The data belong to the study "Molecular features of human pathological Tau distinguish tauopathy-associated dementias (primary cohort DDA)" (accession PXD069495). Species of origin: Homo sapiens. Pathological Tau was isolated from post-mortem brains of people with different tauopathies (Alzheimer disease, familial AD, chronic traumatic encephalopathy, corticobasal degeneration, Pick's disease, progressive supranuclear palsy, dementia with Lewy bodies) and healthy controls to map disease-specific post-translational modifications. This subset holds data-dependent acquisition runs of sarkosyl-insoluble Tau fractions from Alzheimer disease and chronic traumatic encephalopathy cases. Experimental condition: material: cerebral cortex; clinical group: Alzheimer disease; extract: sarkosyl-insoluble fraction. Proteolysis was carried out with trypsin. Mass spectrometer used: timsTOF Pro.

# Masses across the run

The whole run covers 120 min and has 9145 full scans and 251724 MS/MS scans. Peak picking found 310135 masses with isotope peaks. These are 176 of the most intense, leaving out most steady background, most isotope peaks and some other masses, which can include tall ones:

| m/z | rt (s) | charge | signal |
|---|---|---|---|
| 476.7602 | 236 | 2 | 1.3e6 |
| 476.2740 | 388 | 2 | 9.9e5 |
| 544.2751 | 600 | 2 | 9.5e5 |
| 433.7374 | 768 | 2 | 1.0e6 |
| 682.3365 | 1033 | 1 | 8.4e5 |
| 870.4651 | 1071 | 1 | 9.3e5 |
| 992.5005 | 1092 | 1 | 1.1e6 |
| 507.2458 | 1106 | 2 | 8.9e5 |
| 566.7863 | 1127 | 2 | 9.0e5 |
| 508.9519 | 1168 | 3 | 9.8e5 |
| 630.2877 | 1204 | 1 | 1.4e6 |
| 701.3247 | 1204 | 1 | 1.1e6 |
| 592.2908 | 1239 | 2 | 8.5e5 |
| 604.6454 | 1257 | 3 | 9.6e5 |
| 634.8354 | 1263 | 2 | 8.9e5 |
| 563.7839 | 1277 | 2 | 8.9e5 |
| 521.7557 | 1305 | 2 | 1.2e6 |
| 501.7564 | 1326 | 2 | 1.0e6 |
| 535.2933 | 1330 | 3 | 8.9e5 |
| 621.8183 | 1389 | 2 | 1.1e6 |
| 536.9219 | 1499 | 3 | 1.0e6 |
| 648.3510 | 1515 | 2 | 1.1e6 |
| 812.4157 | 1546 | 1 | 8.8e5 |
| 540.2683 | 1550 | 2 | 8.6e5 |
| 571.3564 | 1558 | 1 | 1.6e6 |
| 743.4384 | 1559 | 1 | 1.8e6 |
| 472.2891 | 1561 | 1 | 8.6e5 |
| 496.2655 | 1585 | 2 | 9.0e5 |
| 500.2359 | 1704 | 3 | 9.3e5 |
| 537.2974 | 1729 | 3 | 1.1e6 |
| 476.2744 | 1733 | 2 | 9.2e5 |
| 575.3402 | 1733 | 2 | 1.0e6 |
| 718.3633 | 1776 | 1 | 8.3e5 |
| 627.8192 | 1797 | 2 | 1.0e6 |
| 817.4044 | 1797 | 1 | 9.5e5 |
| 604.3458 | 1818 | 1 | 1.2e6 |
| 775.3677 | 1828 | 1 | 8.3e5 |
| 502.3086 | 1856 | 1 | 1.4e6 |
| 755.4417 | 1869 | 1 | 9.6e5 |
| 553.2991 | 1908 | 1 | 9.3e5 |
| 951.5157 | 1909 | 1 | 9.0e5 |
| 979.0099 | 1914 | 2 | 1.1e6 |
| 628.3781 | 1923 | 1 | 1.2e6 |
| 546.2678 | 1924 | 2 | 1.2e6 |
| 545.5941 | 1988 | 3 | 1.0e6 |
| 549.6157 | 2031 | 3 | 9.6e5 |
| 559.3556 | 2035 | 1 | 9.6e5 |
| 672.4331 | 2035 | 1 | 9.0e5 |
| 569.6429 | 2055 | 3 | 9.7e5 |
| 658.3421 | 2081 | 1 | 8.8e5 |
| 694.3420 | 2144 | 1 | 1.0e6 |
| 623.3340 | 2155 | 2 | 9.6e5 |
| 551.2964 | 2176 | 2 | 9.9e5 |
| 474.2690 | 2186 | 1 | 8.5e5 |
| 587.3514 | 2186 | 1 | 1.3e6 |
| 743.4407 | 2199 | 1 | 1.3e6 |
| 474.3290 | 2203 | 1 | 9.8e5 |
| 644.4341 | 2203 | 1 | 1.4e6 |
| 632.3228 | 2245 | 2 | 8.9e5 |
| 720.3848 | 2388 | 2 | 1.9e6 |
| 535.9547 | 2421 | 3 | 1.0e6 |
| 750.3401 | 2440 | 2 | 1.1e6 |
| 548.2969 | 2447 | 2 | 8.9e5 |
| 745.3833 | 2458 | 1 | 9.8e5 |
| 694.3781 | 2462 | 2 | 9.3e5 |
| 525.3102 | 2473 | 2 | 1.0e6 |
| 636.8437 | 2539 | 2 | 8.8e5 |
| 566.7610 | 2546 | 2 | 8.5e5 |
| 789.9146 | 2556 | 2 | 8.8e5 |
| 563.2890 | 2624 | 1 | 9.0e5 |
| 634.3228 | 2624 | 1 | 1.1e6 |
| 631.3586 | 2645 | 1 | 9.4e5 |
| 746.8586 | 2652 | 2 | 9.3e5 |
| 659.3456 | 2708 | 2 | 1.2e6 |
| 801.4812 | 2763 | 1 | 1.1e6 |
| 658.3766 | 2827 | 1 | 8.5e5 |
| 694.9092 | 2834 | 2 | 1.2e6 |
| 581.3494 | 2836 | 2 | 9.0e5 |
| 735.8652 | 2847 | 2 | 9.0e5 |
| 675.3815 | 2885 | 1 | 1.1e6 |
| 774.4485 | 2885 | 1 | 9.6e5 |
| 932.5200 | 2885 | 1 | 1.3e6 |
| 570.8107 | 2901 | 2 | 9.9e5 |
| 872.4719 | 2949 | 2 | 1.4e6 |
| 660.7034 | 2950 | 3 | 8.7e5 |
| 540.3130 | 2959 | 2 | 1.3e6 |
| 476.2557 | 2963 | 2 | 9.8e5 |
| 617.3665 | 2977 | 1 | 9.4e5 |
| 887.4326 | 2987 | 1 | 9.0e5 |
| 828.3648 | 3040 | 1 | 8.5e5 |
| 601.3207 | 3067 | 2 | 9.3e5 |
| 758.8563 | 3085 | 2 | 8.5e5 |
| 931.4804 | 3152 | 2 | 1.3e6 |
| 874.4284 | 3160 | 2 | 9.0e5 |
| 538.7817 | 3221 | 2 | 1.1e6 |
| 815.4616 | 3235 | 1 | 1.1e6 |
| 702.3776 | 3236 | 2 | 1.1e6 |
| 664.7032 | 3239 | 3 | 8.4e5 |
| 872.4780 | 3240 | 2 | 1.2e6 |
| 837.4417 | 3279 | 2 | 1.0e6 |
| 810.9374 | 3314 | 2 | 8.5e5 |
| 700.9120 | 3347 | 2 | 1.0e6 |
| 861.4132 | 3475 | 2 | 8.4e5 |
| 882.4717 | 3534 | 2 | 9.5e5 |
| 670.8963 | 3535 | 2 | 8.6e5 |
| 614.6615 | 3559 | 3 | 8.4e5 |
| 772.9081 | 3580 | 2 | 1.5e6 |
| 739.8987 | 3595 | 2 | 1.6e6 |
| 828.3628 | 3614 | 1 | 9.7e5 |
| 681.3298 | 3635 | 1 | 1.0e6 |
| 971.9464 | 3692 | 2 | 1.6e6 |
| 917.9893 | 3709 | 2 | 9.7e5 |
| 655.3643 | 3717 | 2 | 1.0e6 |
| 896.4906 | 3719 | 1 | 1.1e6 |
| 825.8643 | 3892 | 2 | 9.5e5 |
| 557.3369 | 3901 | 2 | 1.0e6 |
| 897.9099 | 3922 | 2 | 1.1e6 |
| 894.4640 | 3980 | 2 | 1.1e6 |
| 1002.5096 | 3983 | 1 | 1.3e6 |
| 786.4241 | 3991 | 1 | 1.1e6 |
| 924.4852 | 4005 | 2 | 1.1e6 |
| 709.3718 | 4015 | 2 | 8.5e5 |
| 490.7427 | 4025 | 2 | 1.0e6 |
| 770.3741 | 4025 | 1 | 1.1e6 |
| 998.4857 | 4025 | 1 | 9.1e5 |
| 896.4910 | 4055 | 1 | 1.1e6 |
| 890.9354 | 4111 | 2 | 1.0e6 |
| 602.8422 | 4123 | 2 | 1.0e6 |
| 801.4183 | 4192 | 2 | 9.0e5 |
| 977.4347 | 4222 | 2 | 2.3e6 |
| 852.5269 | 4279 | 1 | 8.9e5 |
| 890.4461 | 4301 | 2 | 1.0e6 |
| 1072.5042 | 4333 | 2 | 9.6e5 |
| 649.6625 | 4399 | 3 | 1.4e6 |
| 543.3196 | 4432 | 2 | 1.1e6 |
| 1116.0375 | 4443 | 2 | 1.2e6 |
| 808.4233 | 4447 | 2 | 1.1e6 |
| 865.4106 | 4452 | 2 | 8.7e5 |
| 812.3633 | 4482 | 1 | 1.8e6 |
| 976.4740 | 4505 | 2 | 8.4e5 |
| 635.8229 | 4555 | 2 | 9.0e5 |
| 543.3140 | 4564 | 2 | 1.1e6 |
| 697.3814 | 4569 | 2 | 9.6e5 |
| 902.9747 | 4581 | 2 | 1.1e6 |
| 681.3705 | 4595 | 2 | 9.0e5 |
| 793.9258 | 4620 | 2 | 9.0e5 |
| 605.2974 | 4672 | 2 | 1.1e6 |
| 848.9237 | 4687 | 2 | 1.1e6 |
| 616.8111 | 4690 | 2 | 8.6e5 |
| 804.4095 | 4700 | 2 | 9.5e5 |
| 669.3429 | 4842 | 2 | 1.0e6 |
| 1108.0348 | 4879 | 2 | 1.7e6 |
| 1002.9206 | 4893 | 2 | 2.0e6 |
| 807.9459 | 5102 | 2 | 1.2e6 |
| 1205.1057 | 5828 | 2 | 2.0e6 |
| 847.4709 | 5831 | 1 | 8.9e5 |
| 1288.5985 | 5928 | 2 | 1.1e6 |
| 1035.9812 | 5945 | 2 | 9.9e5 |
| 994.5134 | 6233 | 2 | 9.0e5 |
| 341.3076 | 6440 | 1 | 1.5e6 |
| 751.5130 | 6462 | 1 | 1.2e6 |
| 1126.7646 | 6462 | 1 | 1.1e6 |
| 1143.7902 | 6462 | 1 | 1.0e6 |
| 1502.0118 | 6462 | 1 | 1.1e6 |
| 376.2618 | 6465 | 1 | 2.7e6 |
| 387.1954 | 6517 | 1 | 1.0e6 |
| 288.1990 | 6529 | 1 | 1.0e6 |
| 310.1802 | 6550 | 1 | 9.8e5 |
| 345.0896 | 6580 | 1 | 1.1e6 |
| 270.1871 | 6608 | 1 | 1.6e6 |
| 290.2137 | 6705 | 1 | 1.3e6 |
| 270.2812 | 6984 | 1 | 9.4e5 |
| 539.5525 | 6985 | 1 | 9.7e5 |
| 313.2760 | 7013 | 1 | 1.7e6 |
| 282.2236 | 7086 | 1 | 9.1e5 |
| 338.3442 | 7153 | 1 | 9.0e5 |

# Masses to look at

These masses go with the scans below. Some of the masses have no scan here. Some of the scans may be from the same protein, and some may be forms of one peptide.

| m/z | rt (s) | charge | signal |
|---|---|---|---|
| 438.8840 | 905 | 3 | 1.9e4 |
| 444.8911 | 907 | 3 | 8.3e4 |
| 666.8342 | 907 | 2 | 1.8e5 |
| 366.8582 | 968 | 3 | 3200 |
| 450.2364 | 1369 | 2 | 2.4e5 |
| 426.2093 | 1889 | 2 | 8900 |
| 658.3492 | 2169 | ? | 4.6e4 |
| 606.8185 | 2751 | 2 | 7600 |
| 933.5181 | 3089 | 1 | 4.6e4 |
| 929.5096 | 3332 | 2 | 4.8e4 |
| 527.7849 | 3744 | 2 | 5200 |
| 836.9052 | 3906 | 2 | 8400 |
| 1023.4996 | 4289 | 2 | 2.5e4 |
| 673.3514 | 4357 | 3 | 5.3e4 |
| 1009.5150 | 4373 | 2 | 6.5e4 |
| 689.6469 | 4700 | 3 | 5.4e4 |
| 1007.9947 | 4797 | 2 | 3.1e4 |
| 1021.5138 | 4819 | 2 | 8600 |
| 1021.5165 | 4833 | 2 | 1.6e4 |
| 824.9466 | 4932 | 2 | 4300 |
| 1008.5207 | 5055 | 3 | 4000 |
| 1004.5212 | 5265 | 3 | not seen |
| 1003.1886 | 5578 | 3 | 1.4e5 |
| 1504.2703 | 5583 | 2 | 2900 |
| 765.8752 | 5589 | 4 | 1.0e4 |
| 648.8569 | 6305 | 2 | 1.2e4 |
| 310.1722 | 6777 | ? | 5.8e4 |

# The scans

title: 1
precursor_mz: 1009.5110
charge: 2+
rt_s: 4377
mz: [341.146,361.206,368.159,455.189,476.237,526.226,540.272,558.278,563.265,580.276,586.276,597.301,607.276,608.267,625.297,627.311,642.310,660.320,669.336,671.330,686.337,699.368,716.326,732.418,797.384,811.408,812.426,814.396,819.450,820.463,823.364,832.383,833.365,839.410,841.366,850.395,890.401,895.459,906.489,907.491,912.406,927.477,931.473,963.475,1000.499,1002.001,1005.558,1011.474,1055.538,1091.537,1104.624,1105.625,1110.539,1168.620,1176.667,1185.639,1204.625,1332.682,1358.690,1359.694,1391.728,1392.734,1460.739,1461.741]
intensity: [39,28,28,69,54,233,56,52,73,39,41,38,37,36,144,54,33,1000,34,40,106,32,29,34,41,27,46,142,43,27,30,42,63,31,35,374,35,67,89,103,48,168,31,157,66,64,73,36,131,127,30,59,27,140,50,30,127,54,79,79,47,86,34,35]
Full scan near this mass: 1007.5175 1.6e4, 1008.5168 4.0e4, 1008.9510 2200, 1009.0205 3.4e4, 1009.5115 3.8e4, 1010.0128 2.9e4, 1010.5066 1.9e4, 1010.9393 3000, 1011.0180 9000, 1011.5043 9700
Peak labels: y6 at 660.320 | y7 at 850.395 | b8 at 927.477 | y8 at 963.475 | b7 at 814.396 | b10 at 1168.620 | b9 at 1055.538 | y9 at 1091.537 | y10 at 1204.625 | b6 at 686.337 | b11 isotope at 1359.694 | b11 at 1358.690 | y5 at 563.265 | y15++ at 895.459 | p-H2O++ at 1000.499 | y7-NH3 at 833.365 | b5-H2O at 540.272 | y4 at 476.237 | y11 at 1332.682 | b5 at 558.278 | y7-H2O at 832.383 | y12 isotope at 1461.741 | y12 at 1460.739 | y6-H2O at 642.310 | y3 at 361.206
Ranked matches:
#1 VELSEQQLQLW(kyn)PSDVDK, fairly confident, 90%

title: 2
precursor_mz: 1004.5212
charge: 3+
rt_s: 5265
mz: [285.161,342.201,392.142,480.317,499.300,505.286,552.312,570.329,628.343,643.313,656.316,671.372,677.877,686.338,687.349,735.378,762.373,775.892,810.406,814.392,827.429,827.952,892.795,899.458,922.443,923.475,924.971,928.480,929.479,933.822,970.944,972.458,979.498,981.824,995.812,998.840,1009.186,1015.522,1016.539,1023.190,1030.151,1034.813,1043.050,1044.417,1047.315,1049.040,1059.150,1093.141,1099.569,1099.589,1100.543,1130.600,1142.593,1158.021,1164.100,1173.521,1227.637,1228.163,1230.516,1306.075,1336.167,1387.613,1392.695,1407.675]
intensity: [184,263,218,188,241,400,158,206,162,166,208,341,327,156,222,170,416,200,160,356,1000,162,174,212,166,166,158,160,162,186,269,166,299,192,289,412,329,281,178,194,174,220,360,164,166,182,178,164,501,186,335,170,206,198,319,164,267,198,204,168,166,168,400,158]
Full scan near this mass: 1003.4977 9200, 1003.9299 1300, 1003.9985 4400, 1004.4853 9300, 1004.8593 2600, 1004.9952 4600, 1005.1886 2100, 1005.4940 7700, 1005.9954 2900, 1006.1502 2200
Peak labels: y15++ at 827.429 | y19++ at 1099.569 | p-NH3+++ at 998.840 | y18++ at 1043.050 | b7 at 814.392 | b19++ at 1100.543 | y12++ at 677.877 | y21++ at 1227.637 | b3 at 342.201 | y4 at 499.300 | y8 at 899.458 | y13++ at 735.378 | y11++ at 628.343 | y24+++ at 928.480 | b6 at 686.338
Ranked matches:
#1 VELSEQQLQLW(kyn)PSDVDKLSPTDNLPR, tentative, 40%

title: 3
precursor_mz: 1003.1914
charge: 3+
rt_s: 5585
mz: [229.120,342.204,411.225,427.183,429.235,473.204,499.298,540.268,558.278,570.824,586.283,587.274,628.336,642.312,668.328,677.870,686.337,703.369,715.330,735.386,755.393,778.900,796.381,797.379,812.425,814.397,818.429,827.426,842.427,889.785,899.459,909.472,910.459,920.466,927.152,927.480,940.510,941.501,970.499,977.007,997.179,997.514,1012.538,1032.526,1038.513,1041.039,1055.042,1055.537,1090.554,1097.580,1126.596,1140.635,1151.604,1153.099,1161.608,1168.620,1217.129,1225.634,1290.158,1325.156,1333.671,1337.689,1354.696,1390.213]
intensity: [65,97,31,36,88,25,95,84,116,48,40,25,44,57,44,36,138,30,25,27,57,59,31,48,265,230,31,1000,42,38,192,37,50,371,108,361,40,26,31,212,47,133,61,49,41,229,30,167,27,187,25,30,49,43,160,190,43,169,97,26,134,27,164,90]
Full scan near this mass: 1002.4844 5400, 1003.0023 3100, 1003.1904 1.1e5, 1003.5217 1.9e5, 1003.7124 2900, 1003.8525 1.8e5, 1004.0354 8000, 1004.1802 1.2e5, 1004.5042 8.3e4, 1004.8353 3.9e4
Relative to scan 1, the neutral mass is about 989.54 Da heavier. The peaks in common include that scan's b5, b6, b7, b8, b9 and b10. Shifted by that mass, divided by the ion's charge: that scan's y15++ to 1390.213 (y24++ here).
Peak labels: y15++ at 827.426 | y16++ at 920.466 | b8 at 927.480 | y7 at 812.425 | b7 at 814.397 | y18++ at 1041.039 | y17++ at 977.007 | y8 at 899.459 | b10 at 1168.620 | y19++ at 1097.580 | y21++ at 1225.634 | b9 at 1055.537 | b11 at 1354.696 | y20++ at 1161.608 | b6 at 686.337 | y23++ at 1333.671 | p-NH3+++ at 997.514 | b5 at 558.278 | y24+++ at 927.152 | b3 at 342.204 | y22++ at 1290.158 | y4 at 499.298 | y24++ at 1390.213 | b4 at 429.235 | b5-H2O at 540.268 | b2 at 229.120 | y9 at 1012.538 | y14++ at 778.900 | int PSDVDK at 642.312 | b8-NH3 at 910.459 | y18-NH3++ at 1032.526 | b10-NH3 at 1151.604 | y10++ at 570.824 | p-H2O+++ at 997.179 | b6-H2O at 668.328 | y11++ at 628.336 | y20-NH3++ at 1153.099 | y21-NH3++ at 1217.129 | b9-NH3 at 1038.513 | b8-H2O at 909.472 | y12++ at 677.870 | b7-H2O at 796.381 | y15-H2O++ at 818.429 | b4-H2O at 411.225 | y10 at 1140.635 | b18++ at 1055.042 | y13++ at 735.386 | y23-NH3++ at 1325.156
Ranked matches:
#1 VELSEQQLQLWPSDVDKLSPTDNLPR, confident, 99%

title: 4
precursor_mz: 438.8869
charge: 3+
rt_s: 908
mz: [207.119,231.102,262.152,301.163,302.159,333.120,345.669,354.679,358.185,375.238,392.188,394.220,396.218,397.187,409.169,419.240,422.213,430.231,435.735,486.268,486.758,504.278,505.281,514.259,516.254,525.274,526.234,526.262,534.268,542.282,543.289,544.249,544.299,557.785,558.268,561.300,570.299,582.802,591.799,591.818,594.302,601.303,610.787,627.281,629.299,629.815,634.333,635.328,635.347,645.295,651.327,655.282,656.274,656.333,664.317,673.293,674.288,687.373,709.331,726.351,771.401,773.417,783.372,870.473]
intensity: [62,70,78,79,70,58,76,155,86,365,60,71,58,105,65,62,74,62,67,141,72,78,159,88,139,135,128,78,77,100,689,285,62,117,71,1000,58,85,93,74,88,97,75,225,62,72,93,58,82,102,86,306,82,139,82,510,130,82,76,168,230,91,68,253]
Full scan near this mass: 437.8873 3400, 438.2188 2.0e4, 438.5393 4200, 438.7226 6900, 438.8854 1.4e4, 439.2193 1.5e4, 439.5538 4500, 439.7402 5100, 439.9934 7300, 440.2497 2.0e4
Peak labels: none made
Ranked matches: no reliable match

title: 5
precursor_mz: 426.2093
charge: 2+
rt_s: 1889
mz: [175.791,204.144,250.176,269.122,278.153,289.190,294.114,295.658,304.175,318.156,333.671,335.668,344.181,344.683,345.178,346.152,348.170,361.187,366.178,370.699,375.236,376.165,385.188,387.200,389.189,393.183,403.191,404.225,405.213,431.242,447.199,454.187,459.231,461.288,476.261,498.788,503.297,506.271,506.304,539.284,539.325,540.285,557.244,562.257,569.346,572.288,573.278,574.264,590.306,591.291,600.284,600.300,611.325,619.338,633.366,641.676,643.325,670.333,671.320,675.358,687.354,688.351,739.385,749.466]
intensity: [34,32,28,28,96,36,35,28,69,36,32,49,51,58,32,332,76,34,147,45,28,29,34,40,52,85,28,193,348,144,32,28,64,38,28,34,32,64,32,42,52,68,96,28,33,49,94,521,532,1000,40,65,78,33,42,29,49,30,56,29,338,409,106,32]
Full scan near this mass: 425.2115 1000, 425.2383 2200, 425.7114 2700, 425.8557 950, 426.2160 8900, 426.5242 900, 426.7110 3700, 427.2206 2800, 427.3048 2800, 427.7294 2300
Peak labels: b5 at 574.264 | b3 at 346.152 | int HLD at 366.178 | a4 at 431.242 | y2 at 278.153 | b5-NH3 at 557.244 | y3 at 393.183 | y4 at 506.271 | b4 at 459.231 | y5 at 643.325 | y6++ at 370.699 | a3 at 318.156
Ranked matches:
#1 (pyro)-QPHLDMK, fairly confident, 95%

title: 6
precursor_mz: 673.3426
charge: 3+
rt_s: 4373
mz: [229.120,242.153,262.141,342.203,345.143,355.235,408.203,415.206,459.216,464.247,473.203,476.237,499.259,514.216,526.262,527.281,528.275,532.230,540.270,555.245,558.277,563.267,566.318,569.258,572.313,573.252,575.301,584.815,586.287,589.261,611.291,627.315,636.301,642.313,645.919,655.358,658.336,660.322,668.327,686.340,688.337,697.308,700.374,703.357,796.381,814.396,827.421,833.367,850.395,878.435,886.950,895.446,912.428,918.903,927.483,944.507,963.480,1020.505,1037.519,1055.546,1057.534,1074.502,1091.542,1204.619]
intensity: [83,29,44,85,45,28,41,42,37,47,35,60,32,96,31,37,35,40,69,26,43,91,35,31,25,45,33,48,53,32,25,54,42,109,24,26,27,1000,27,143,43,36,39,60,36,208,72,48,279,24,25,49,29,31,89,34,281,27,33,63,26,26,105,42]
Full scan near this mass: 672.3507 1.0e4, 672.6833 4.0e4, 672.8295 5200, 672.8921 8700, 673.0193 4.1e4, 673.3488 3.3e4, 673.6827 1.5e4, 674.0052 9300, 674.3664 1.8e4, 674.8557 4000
Same neutral mass as scan 1, at another charge and at about the same time. Recurring here: scan 1's y4, y5, y6, y7, y8, y9, y10 and y15++.
Peak labels: y6 at 660.322 | y8 at 963.480 | y7 at 850.395 | b7 at 814.396 | b6 at 686.340 | y6-H2O at 642.313 | y9 at 1091.542 | int PSDVD at 514.216 | y5 at 563.267 | b8 at 927.483 | b3 at 342.203 | b2 at 229.120 | b5-H2O at 540.270 | b9 at 1055.546 | y4 at 476.237 | y15++ at 895.446 | y7-NH3 at 833.367 | int SEQ at 345.143 | y2 at 262.141 | b5 at 558.277 | y10 at 1204.619 | y4-NH3 at 459.216 | b7-H2O at 796.381 | int SEQQ at 473.203 | b9-H2O at 1037.519 | int QL at 242.153 | int LQL at 355.235 | b6-H2O at 668.327 | y11-NH3++ at 658.336 | y9-NH3 at 1074.502 | y15-NH3++ at 886.950
Ranked matches:
#1 VELSEQQLQLW(kyn)PSDVDK, fairly confident, 90%

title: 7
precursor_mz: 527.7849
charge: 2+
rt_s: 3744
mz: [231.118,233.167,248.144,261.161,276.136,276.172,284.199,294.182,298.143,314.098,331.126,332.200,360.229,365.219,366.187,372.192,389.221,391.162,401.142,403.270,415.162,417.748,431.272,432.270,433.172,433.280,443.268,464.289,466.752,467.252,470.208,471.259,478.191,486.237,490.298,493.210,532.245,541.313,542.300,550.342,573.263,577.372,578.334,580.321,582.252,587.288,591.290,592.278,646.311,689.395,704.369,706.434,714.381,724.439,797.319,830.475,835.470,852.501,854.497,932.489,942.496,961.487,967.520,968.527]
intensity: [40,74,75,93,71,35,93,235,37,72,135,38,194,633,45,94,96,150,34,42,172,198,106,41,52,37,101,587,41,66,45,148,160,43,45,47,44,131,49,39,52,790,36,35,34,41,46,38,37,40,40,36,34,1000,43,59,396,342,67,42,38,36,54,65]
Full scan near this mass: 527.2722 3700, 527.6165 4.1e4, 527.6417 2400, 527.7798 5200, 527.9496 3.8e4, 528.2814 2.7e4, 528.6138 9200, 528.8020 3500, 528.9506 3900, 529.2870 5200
Peak labels: y6 at 724.439 | y5 at 577.372 | y3 at 365.219 | y4 at 464.289 | y7-NH3 at 835.470 | y7 at 852.501 | y2 at 294.182 | int FLV at 360.229 | b4 at 478.191 | int DQF at 391.162 | b3 at 331.126 | int QFL at 389.221 | int FL at 261.161 | int LVA at 284.199 | int FL-CO at 233.167 | b3-NH3 at 314.098 | int QF at 276.136 | y8 isotope at 968.527 | y8 at 967.520 | b5-H2O at 573.263 | y2-H2O at 276.172
Ranked matches:
#1 SDQFLVAFK, confident, 99%

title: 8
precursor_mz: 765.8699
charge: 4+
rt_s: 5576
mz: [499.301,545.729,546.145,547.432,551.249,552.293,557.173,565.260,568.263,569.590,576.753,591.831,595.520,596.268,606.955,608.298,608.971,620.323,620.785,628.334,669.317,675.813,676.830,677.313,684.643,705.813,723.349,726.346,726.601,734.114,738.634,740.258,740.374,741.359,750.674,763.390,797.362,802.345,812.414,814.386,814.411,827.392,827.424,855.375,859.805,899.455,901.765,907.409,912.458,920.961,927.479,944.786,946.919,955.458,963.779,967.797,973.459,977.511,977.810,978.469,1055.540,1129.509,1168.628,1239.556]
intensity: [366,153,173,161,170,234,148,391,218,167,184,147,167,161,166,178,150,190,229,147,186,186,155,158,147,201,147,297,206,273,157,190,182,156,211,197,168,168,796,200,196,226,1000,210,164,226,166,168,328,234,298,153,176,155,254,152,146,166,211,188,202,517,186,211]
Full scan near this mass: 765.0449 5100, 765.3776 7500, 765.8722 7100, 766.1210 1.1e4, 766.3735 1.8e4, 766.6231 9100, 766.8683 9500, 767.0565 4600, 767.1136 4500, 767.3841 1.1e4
Peak labels: y7 at 812.414 | y4 at 499.301 | b8 at 927.479 | y8 at 899.455 | b9 at 1055.540 | b7 at 814.386 | y17+++ at 669.317 | b10 at 1168.628 | y16++ at 946.919 | b7-NH3 at 797.362 | y15+++ at 569.590 | y24+++ at 944.786
Ranked matches:
#1 VELSEQQLQLWPSDVDKLSPTDNLPR plus an iron(III) ion in place of three protons (+52.911 Da), site not determined, tentative, 40%

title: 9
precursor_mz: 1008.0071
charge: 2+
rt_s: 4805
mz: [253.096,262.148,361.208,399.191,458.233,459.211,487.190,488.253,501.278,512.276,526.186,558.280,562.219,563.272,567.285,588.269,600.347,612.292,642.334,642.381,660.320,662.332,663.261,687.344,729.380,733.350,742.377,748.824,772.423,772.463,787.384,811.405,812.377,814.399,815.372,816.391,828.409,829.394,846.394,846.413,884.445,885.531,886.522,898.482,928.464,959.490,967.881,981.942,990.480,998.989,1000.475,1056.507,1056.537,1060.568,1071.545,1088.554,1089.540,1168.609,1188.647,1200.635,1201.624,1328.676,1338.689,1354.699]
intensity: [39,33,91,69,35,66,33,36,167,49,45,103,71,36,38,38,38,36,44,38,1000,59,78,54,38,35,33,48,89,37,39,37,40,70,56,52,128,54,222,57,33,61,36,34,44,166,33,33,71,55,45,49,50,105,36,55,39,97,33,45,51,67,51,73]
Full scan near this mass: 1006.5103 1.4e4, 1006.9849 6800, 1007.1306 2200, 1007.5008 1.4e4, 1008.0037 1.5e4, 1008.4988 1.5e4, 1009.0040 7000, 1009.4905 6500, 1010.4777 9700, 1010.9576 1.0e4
Peak labels: y6 at 660.320 | y7 at 846.394 | y8 at 959.490 | y14-NH3++ at 828.409 | b5 at 558.280 | b10 at 1168.609 | y3 at 361.208 | b11 at 1354.699 | b7 at 814.399 | y11 at 1328.676 | y4-NH3 at 459.211 | p-NH3++ at 998.989 | y10 at 1200.635 | y5 at 563.272 | y4-H2O at 458.233 | y15-H2O++ at 884.445
Ranked matches:
#1 VELSEQQLQLWPSDVDK via the M+1 peak, tentative, 60%
#2 VELSEQ(deam)QLQLWPSDVDK, doubtful, 25%
The 1 Da shift has two readings: isotope or deamidation.

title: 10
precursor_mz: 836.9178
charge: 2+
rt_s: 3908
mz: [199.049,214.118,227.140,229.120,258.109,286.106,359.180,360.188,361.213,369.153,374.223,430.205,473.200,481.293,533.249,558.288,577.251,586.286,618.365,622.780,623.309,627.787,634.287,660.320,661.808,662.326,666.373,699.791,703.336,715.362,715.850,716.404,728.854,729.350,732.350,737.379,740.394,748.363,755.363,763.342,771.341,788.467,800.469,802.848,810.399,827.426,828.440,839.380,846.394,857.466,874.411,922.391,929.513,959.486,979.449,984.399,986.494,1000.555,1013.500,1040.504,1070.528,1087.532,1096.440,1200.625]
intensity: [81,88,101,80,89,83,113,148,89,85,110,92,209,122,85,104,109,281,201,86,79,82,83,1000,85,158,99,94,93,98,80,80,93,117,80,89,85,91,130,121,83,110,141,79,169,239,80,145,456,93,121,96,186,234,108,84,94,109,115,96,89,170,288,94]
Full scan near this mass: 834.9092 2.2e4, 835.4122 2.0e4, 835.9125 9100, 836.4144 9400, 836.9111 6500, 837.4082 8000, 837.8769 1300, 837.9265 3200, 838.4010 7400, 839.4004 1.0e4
Against scan 1, the neutral mass is about 345.19 Da lighter. The peaks in common include that scan's y3 and y6. Moved by the same mass: that scan's b11 to 1013.500 (b8 here).
Peak labels: y6 at 660.320 | y7 at 846.394 | b5 at 586.286 | b7 at 827.426 | y8 at 959.486 | b4 at 473.200 | y9 at 1087.532 | b7-NH3 at 810.399 | b8 at 1013.500 | a5 at 558.288 | y10 at 1200.625 | y3 at 361.213 | y9-NH3 at 1070.528
Ranked matches:
#1 SEQQLQLWPSDVDK, fairly confident, 90%

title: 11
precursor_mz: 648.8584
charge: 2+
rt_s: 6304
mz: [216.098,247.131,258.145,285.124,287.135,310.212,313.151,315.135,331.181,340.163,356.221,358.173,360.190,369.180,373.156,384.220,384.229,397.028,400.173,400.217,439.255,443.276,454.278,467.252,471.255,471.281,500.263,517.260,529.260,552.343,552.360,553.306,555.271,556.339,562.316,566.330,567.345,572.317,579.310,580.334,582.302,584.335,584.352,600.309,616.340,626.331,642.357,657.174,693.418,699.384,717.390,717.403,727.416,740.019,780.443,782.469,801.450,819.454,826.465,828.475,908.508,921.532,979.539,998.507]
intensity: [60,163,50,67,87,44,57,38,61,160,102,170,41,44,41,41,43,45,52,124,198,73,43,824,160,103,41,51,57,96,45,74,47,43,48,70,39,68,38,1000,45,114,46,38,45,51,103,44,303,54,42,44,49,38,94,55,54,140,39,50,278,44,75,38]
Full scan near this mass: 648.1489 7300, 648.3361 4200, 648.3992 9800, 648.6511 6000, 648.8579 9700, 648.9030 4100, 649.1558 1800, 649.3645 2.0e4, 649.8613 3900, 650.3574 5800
Peak labels: b5 at 580.334 | b4 at 467.252 | b6 at 693.418 | b9 at 908.508 | a4 at 439.255 | y2 at 247.131 | b8-H2O at 819.454 | a5 at 552.343 | b7 at 780.443 | int SGAA at 287.135 | b10 at 979.539 | int SGA at 216.098 | y6 at 517.260 | int ISG at 258.145 | b5-H2O at 562.316 | a3 at 310.212 | y8 at 717.390
Ranked matches:
#1 (pyro)-ELIEIISGAAALD, leaning, 75%

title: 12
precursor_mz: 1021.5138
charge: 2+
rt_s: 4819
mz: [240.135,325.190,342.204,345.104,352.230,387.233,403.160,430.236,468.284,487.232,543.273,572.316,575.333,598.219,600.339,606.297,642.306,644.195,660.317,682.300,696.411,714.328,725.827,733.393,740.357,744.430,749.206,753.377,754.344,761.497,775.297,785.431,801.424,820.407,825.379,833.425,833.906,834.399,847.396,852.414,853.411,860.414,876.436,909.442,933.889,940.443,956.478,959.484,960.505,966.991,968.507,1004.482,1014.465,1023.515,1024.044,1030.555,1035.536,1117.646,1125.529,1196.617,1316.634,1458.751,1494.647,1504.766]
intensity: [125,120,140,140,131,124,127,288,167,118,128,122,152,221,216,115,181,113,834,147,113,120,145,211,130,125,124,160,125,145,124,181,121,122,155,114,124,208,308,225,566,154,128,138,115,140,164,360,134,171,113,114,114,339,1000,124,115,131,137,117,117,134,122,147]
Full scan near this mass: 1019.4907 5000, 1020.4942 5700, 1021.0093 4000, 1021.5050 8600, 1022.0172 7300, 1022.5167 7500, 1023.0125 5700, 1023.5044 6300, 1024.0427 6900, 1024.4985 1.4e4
Peak labels: y6 at 660.317 | y8 at 959.484 | y6-H2O at 642.306 | b7-NH3 at 825.379 | b3 at 342.204 | b6 at 714.328 | b10 at 1196.617
Ranked matches:
#1 VELS(fo)EQQLQLWPSDVDK, doubtful, 25%
#2 (fo)-VELSEQQLQLWPSDVDK, doubtful, 15%
The fragments leave the site open.

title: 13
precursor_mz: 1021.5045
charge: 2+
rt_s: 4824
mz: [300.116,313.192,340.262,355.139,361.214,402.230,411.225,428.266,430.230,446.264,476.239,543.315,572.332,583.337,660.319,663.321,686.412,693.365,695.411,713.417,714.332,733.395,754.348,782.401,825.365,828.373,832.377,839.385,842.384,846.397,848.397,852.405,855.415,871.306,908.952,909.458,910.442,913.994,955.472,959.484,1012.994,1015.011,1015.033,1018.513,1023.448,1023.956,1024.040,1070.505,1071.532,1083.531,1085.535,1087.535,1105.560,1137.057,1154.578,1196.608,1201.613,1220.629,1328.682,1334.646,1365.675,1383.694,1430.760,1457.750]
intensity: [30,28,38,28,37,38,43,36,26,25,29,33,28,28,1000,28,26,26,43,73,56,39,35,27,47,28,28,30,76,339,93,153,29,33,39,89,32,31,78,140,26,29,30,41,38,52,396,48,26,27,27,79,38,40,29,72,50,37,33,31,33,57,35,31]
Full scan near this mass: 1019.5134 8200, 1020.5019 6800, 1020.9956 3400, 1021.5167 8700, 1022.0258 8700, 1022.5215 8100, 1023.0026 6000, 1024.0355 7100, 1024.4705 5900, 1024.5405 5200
Relative to scan 1, the neutral mass is about 23.99 Da heavier. Shared peaks include scan 1's y3, y4 and y6.
Peak labels: y6 at 660.319 | y7 at 846.397 | y8 at 959.484 | y9 at 1087.535 | b8 at 955.472 | b7 at 842.384 | b10 at 1196.608 | b6 at 714.332 | y9-NH3 at 1070.505 | b7-NH3 at 825.365 | y3 at 361.214 | y11 at 1328.682 | b11-NH3 at 1365.675 | y4 at 476.239 | y7-H2O at 828.373 | b9 at 1083.531 | p-NH3++ at 1012.994
Ranked matches:
#1 (fo)-VELSEQQLQLWPSDVDK, leaning, 75%
#2 VELS(fo)EQQLQLWPSDVDK, doubtful, 10%
The fragments leave the site open.

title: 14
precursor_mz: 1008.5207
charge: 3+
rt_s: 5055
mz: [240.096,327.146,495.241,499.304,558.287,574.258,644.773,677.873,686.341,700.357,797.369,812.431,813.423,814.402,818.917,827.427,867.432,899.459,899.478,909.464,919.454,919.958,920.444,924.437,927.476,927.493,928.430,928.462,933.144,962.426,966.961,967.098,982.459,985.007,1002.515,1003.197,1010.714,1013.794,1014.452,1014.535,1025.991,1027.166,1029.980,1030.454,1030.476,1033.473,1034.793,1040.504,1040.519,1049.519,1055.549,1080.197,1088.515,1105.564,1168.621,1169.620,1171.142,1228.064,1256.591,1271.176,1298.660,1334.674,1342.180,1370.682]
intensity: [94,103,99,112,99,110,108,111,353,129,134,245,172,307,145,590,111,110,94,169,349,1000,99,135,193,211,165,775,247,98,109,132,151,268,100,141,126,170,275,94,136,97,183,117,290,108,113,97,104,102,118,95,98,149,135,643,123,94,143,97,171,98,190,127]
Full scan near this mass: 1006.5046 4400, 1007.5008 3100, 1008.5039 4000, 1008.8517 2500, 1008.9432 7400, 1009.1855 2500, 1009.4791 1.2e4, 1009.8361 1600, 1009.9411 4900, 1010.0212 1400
Peak labels: y16-NH3++ at 919.958 | y16++ at 928.462 | y20++ at 1169.620 | y15++ at 827.427 | b6 at 686.341 | y16-H2O++ at 919.454 | b7 at 814.402 | y17++ at 985.007 | y7 at 812.431 | b8 at 927.476 | b8-H2O at 909.464 | y19++ at 1105.564 | y15-NH3++ at 818.917 | b10 at 1168.621 | b7-NH3 at 797.369 | b11 at 1370.682 | b9 at 1055.549 | y4 at 499.304 | y12++ at 677.873 | y8 at 899.459 | y18-NH3++ at 1040.519 | p-H2O+++ at 1002.515 | b5 at 558.287
Ranked matches:
#1 VELSEQQLQLW(ox)PSDVDKLSPTDNLPR, tentative, 40%

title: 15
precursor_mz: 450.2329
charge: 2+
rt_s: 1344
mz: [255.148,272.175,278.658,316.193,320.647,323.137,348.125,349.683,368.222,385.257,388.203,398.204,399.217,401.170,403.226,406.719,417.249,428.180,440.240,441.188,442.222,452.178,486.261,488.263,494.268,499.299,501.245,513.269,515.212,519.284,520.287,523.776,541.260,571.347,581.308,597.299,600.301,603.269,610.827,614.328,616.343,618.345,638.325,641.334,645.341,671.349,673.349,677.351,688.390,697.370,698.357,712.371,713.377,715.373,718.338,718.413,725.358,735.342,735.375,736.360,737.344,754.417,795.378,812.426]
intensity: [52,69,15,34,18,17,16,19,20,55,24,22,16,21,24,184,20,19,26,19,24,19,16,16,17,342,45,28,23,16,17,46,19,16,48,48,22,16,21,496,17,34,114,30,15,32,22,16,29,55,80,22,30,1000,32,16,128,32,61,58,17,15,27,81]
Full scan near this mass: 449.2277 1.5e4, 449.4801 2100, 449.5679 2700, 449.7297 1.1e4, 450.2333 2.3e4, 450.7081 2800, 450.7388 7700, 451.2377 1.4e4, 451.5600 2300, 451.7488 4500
Peak labels: y6 at 715.373 | y5 at 614.328 | y4 at 499.299 | y7++ at 406.719 | b7 at 725.358 | y7 at 812.426 | y6-NH3 at 698.357 | y2 at 272.175 | y3 at 385.257 | y6-H2O at 697.370 | y2-NH3 at 255.148 | y5-NH3 at 597.299 | b5 at 515.212 | y7-NH3++ at 398.204 | b4 at 401.170 | y3-NH3 at 368.222 | int PTDN at 428.180 | int PTDNL at 541.260 | y6-NH3++ at 349.683
Ranked matches:
#1 SPTDNLPR, confident, 99%

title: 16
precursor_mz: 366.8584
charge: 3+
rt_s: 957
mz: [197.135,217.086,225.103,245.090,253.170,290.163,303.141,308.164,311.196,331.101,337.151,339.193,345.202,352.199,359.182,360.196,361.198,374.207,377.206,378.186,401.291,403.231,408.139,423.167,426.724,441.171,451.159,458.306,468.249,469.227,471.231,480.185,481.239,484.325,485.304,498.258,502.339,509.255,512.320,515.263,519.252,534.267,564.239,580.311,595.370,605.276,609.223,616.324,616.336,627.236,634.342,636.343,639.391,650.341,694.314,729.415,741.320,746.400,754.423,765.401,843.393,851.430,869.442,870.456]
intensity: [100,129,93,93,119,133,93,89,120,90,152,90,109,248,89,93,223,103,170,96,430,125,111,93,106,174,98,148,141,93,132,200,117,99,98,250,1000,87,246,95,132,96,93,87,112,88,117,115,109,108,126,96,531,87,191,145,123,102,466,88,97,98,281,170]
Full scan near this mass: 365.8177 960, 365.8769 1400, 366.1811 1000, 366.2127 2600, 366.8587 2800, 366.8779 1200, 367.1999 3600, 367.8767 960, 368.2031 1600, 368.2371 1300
Peak labels: none made
Ranked matches: unknown

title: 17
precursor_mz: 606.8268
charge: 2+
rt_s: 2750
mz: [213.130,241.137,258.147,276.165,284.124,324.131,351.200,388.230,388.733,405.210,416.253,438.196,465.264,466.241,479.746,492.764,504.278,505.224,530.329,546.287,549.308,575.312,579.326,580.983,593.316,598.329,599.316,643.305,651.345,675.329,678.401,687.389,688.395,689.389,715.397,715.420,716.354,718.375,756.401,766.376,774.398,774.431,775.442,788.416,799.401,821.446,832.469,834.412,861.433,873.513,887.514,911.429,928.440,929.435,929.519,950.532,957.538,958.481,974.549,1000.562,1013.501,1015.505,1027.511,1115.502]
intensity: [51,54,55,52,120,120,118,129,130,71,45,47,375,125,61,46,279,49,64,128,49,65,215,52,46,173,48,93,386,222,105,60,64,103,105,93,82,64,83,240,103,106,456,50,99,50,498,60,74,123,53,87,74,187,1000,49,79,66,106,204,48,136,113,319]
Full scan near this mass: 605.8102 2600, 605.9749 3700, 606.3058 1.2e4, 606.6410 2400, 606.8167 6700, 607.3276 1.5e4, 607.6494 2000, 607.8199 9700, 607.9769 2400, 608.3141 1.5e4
Peak labels: y8 at 929.519 | y7 at 832.469 | y6 at 775.442 | y8++ at 465.264 | int VLQY at 504.278 | y4 at 579.326 | y9 at 1000.562 | y6++ isotope at 388.733 | y6++ at 388.230 | y3 at 466.241 | b3 at 284.124 | y5 at 678.401 | y10++ at 549.308 | b5 at 438.196
Ranked matches:
#1 DPAPGPVLQYR, confident, 99%

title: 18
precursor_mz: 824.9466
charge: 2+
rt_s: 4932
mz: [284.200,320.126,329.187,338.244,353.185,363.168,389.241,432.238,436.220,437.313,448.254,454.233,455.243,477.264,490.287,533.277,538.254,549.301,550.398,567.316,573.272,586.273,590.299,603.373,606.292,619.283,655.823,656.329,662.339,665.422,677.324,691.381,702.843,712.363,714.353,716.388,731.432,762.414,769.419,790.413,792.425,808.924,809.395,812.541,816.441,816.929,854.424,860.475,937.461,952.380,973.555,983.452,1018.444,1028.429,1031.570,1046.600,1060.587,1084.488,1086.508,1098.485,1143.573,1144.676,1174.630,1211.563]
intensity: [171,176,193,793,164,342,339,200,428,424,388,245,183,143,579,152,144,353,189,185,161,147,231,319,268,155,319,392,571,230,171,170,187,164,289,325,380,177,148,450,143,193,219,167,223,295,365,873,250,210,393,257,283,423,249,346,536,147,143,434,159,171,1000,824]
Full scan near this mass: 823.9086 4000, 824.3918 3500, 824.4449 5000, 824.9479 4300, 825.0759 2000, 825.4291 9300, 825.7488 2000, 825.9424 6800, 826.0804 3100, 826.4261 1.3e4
Peak labels: y7 at 860.475 | y4 at 490.287 | y9 at 1060.587 | y8 at 973.555 | y6 at 731.432 | b4 at 363.168 | y3 at 389.241 | y5 at 603.373 | int GLL at 284.200
Ranked matches:
#1 AFSGLLSLEQLTLEK, fairly confident, 90%

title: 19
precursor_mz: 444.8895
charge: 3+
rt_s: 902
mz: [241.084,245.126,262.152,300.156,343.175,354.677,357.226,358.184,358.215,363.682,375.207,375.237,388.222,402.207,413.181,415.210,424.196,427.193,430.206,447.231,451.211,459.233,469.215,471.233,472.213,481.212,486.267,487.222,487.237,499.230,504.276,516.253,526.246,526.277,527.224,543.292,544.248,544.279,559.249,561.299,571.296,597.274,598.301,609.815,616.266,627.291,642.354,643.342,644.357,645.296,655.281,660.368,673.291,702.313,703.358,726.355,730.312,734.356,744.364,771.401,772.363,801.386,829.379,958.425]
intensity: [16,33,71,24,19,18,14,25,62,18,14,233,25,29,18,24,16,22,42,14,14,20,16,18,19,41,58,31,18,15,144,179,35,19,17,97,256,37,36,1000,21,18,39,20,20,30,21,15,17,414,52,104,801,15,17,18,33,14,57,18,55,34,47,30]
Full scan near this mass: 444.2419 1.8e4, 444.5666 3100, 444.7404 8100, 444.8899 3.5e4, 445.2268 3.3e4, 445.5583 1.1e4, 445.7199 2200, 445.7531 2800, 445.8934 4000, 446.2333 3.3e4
Peak labels: y5 at 561.299 | b7 at 673.291 | a7 at 645.296 | b6 at 544.248 | y3 at 375.237 | a6 at 516.253 | y4 at 504.276 | y6 at 660.368 | y5-H2O at 543.292 | y2 at 262.152 | y3-NH3 at 358.215 | y4-H2O at 486.267 | a8 at 744.364 | b8 at 772.363 | b7-H2O at 655.281 | b9 at 829.379 | int SRGE at 430.206 | y5-NH3 at 544.279 | b6-H2O at 526.246 | a9 at 801.386 | y2-NH3 at 245.126 | b10 at 958.425 | b4 at 358.184 | int GEL at 300.156 | b5 at 415.210 | y6-H2O at 642.354 | y11++ at 609.815 | int RGEE at 472.213 | int RGE at 343.175 | y7-H2O at 771.401 | b6-NH3 at 527.224 | y6-NH3 at 643.342 | y3-H2O at 357.226 | y8-NH3++ at 451.211
Ranked matches:
#1 GGSRGEEVGELSR, confident, 99%

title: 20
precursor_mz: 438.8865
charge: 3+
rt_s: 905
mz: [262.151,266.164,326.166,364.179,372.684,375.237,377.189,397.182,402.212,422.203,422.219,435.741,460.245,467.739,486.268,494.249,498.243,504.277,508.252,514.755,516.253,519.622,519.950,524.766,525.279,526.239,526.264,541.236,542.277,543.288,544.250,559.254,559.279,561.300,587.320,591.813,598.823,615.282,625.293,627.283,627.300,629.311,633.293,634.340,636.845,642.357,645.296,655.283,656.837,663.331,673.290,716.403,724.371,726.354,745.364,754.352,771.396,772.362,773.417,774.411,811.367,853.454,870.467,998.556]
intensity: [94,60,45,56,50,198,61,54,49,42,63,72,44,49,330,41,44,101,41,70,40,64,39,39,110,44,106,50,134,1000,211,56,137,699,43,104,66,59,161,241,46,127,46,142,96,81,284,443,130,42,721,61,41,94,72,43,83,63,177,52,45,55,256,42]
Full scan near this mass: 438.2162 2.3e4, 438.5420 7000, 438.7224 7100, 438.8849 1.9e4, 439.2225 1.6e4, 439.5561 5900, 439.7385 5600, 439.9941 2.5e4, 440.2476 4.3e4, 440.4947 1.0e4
Compared with scan 19, the neutral mass is about 18.01 Da lighter. Shared peaks include that scan's b6, b7, b8, y2 and y3. Shifted by that mass: scan 19's y4 to 486.268, y5 to 543.288, y6 to 642.357.
Peak labels: y5 at 543.288 | b7 at 673.290 | b7-H2O at 655.283 | y4 at 486.268 | a7 at 645.296 | b6 at 544.250 | y3 at 375.237 | y12++ at 629.311 | y5-H2O at 525.279 | y5-NH3 at 526.264 | y2 at 262.151 | y7 at 771.396 | y6 at 642.357 | b8 at 772.362 | b9-H2O at 811.367 | b6-H2O at 526.239 | b8-H2O at 754.352 | a6 at 516.253
Ranked matches:
#1 GGSRGEEVGE(-h2o)LSR, leaning, 70%

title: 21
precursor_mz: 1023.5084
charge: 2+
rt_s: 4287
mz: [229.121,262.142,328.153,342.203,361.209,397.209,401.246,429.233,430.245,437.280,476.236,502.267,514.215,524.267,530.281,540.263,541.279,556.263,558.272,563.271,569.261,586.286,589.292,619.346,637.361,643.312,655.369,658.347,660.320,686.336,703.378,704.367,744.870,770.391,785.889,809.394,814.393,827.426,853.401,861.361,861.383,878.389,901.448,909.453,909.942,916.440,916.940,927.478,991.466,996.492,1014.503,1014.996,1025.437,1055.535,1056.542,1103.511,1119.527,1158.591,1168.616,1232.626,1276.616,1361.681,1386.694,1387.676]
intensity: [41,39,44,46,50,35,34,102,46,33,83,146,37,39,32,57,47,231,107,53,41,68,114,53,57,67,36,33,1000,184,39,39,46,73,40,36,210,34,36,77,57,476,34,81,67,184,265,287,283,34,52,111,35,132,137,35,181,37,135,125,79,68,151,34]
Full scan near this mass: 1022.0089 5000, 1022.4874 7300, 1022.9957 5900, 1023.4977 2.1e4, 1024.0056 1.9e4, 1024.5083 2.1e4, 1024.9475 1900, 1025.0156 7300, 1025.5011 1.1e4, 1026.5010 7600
Against scan 1, the neutral mass is about 27.99 Da heavier. The peaks in common include that scan's b7, b8, b9, b10, y3, y4, y5 and y6. Shifted by that mass: scan 1's b11 to 1386.694, y7 to 878.389, y8 to 991.466, y9 to 1119.527, y10 to 1232.626.
Peak labels: y6 at 660.320 | y7 at 878.389 | b8 at 927.478 | y8 at 991.466 | b7 at 814.393 | b6 at 686.336 | y9 at 1119.527 | b11 at 1386.694 | b9 isotope at 1056.542 | b10 at 1168.616 | b9 at 1055.535 | y10 at 1232.626 | p-NH3++ at 1014.996 | b5 at 558.272 | b4 at 429.233 | y4 at 476.236 | y15++ at 909.453 | y7-NH3 at 861.361 | b5-H2O at 540.263 | y5 at 563.271 | p-H2O++ at 1014.503 | y3 at 361.209 | b3 at 342.203 | y12++ at 744.870 | b2 at 229.121 | y2 at 262.142 | int PSDVD at 514.215 | y13++ at 809.394 | a5 at 530.281
Ranked matches:
#1 VELSEQQLQLW(diox)PSDVDK, fairly confident, 90%

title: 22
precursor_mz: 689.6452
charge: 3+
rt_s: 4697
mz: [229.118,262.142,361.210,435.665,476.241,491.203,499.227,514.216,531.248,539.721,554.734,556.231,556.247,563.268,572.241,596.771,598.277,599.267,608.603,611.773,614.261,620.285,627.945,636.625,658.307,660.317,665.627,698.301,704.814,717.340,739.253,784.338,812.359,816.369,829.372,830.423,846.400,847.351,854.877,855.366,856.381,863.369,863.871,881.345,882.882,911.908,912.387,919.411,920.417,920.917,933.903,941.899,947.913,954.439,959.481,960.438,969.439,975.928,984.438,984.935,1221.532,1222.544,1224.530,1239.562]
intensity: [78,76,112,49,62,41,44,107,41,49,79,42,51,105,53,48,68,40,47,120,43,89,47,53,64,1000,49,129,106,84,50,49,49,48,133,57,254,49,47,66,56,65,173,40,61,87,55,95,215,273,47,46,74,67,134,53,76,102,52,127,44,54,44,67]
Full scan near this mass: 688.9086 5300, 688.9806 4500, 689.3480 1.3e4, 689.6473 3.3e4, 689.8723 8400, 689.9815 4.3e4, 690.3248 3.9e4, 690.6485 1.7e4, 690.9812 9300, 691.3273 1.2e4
Against scan 21, this peptide measures about 20.91 Da heavier. Shared peaks include that scan's b2, y2, y3, y4, y5 and y6.
Peak labels: y6 at 660.317 | y7 at 846.400 | y8 at 959.481 | y7-NH3 at 829.372 | y3 at 361.210 | int PSDVD at 514.216 | y5 at 563.268 | y16-NH3++ at 975.928 | b2 at 229.118 | y2 at 262.142 | y14++ at 863.369 | y4 at 476.241 | b10 isotope at 1222.544 | y16++ at 984.438 | b6 at 739.253 | b10 at 1221.532
Ranked matches:
#1 VELSEQQLQLWPSDVDK and an iron(III) ion in place of three protons (+52.911 Da), position not fixed by the fragments, fairly confident, 90%

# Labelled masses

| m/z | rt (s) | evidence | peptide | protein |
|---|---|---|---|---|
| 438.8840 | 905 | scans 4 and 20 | GGSRGEEVGE(-h2o)LSR (uncertain) | CNP, if the peptide is right |
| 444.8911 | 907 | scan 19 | GGSRGEEVGELSR | CNP |
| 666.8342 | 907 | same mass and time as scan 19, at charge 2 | GGSRGEEVGELSR | CNP |
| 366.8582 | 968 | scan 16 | no label | - |
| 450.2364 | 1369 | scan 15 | SPTDNLPR | CNP |
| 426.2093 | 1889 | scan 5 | (pyro)-QPHLDMK | PPIL3 |
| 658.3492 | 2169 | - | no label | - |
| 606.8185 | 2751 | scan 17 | DPAPGPVLQYR | COL12A1 |
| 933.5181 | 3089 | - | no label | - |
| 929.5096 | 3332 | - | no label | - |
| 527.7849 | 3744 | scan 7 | SDQFLVAFK | ATP5F1C |
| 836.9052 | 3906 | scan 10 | SEQQLQLWPSDVDK | CNP |
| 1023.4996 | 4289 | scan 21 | VELSEQQLQLW(diox)PSDVDK | CNP |
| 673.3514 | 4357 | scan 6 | VELSEQQLQLW(kyn)PSDVDK | CNP |
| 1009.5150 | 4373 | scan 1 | VELSEQQLQLW(kyn)PSDVDK | CNP |
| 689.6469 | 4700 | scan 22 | VELSEQQLQLWPSDVDK and an iron(III) ion in place of three protons (+52.911 Da), position not fixed by the fragments | CNP |
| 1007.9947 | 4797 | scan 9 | VELSEQQLQLWPSDVDK via the M+1 peak (uncertain) | CNP |
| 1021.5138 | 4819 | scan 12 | VELS(fo)EQQLQLWPSDVDK (only a guess) | CNP, if the peptide is right |
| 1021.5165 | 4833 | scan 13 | (fo)-VELSEQQLQLWPSDVDK (site uncertain) | CNP |
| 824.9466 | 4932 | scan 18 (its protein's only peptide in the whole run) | AFSGLLSLEQLTLEK | LINGO2 (rests on one peptide) |
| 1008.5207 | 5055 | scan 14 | VELSEQQLQLW(ox)PSDVDKLSPTDNLPR (only a guess) | CNP, if the peptide is right |
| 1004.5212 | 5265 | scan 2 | VELSEQQLQLW(kyn)PSDVDKLSPTDNLPR (only a guess) | CNP, if the peptide is right |
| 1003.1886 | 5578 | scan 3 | VELSEQQLQLWPSDVDKLSPTDNLPR | CNP |
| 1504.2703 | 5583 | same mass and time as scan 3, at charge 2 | VELSEQQLQLWPSDVDKLSPTDNLPR | CNP |
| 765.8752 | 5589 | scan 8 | VELSEQQLQLWPSDVDKLSPTDNLPR + an iron(III) ion in place of three protons (+52.911 Da) (site open) (only a guess) | CNP, if the peptide is right |
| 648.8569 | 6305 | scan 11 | (pyro)-ELIEIISGAAALD (uncertain) | ATP5F1C, if the peptide is right |
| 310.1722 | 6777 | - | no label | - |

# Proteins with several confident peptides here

- Scans 1, 3, 6, 9, 10, 13, 15, 19, 21 and 22: 5 peptides of 2',3'-cyclic-nucleotide 3'-phosphodiesterase (CNP, P09543). These scans cover residues 300-325 and 357-369 of its 421 residues. Scans 2, 8, 12, 14 and 20 may belong here too.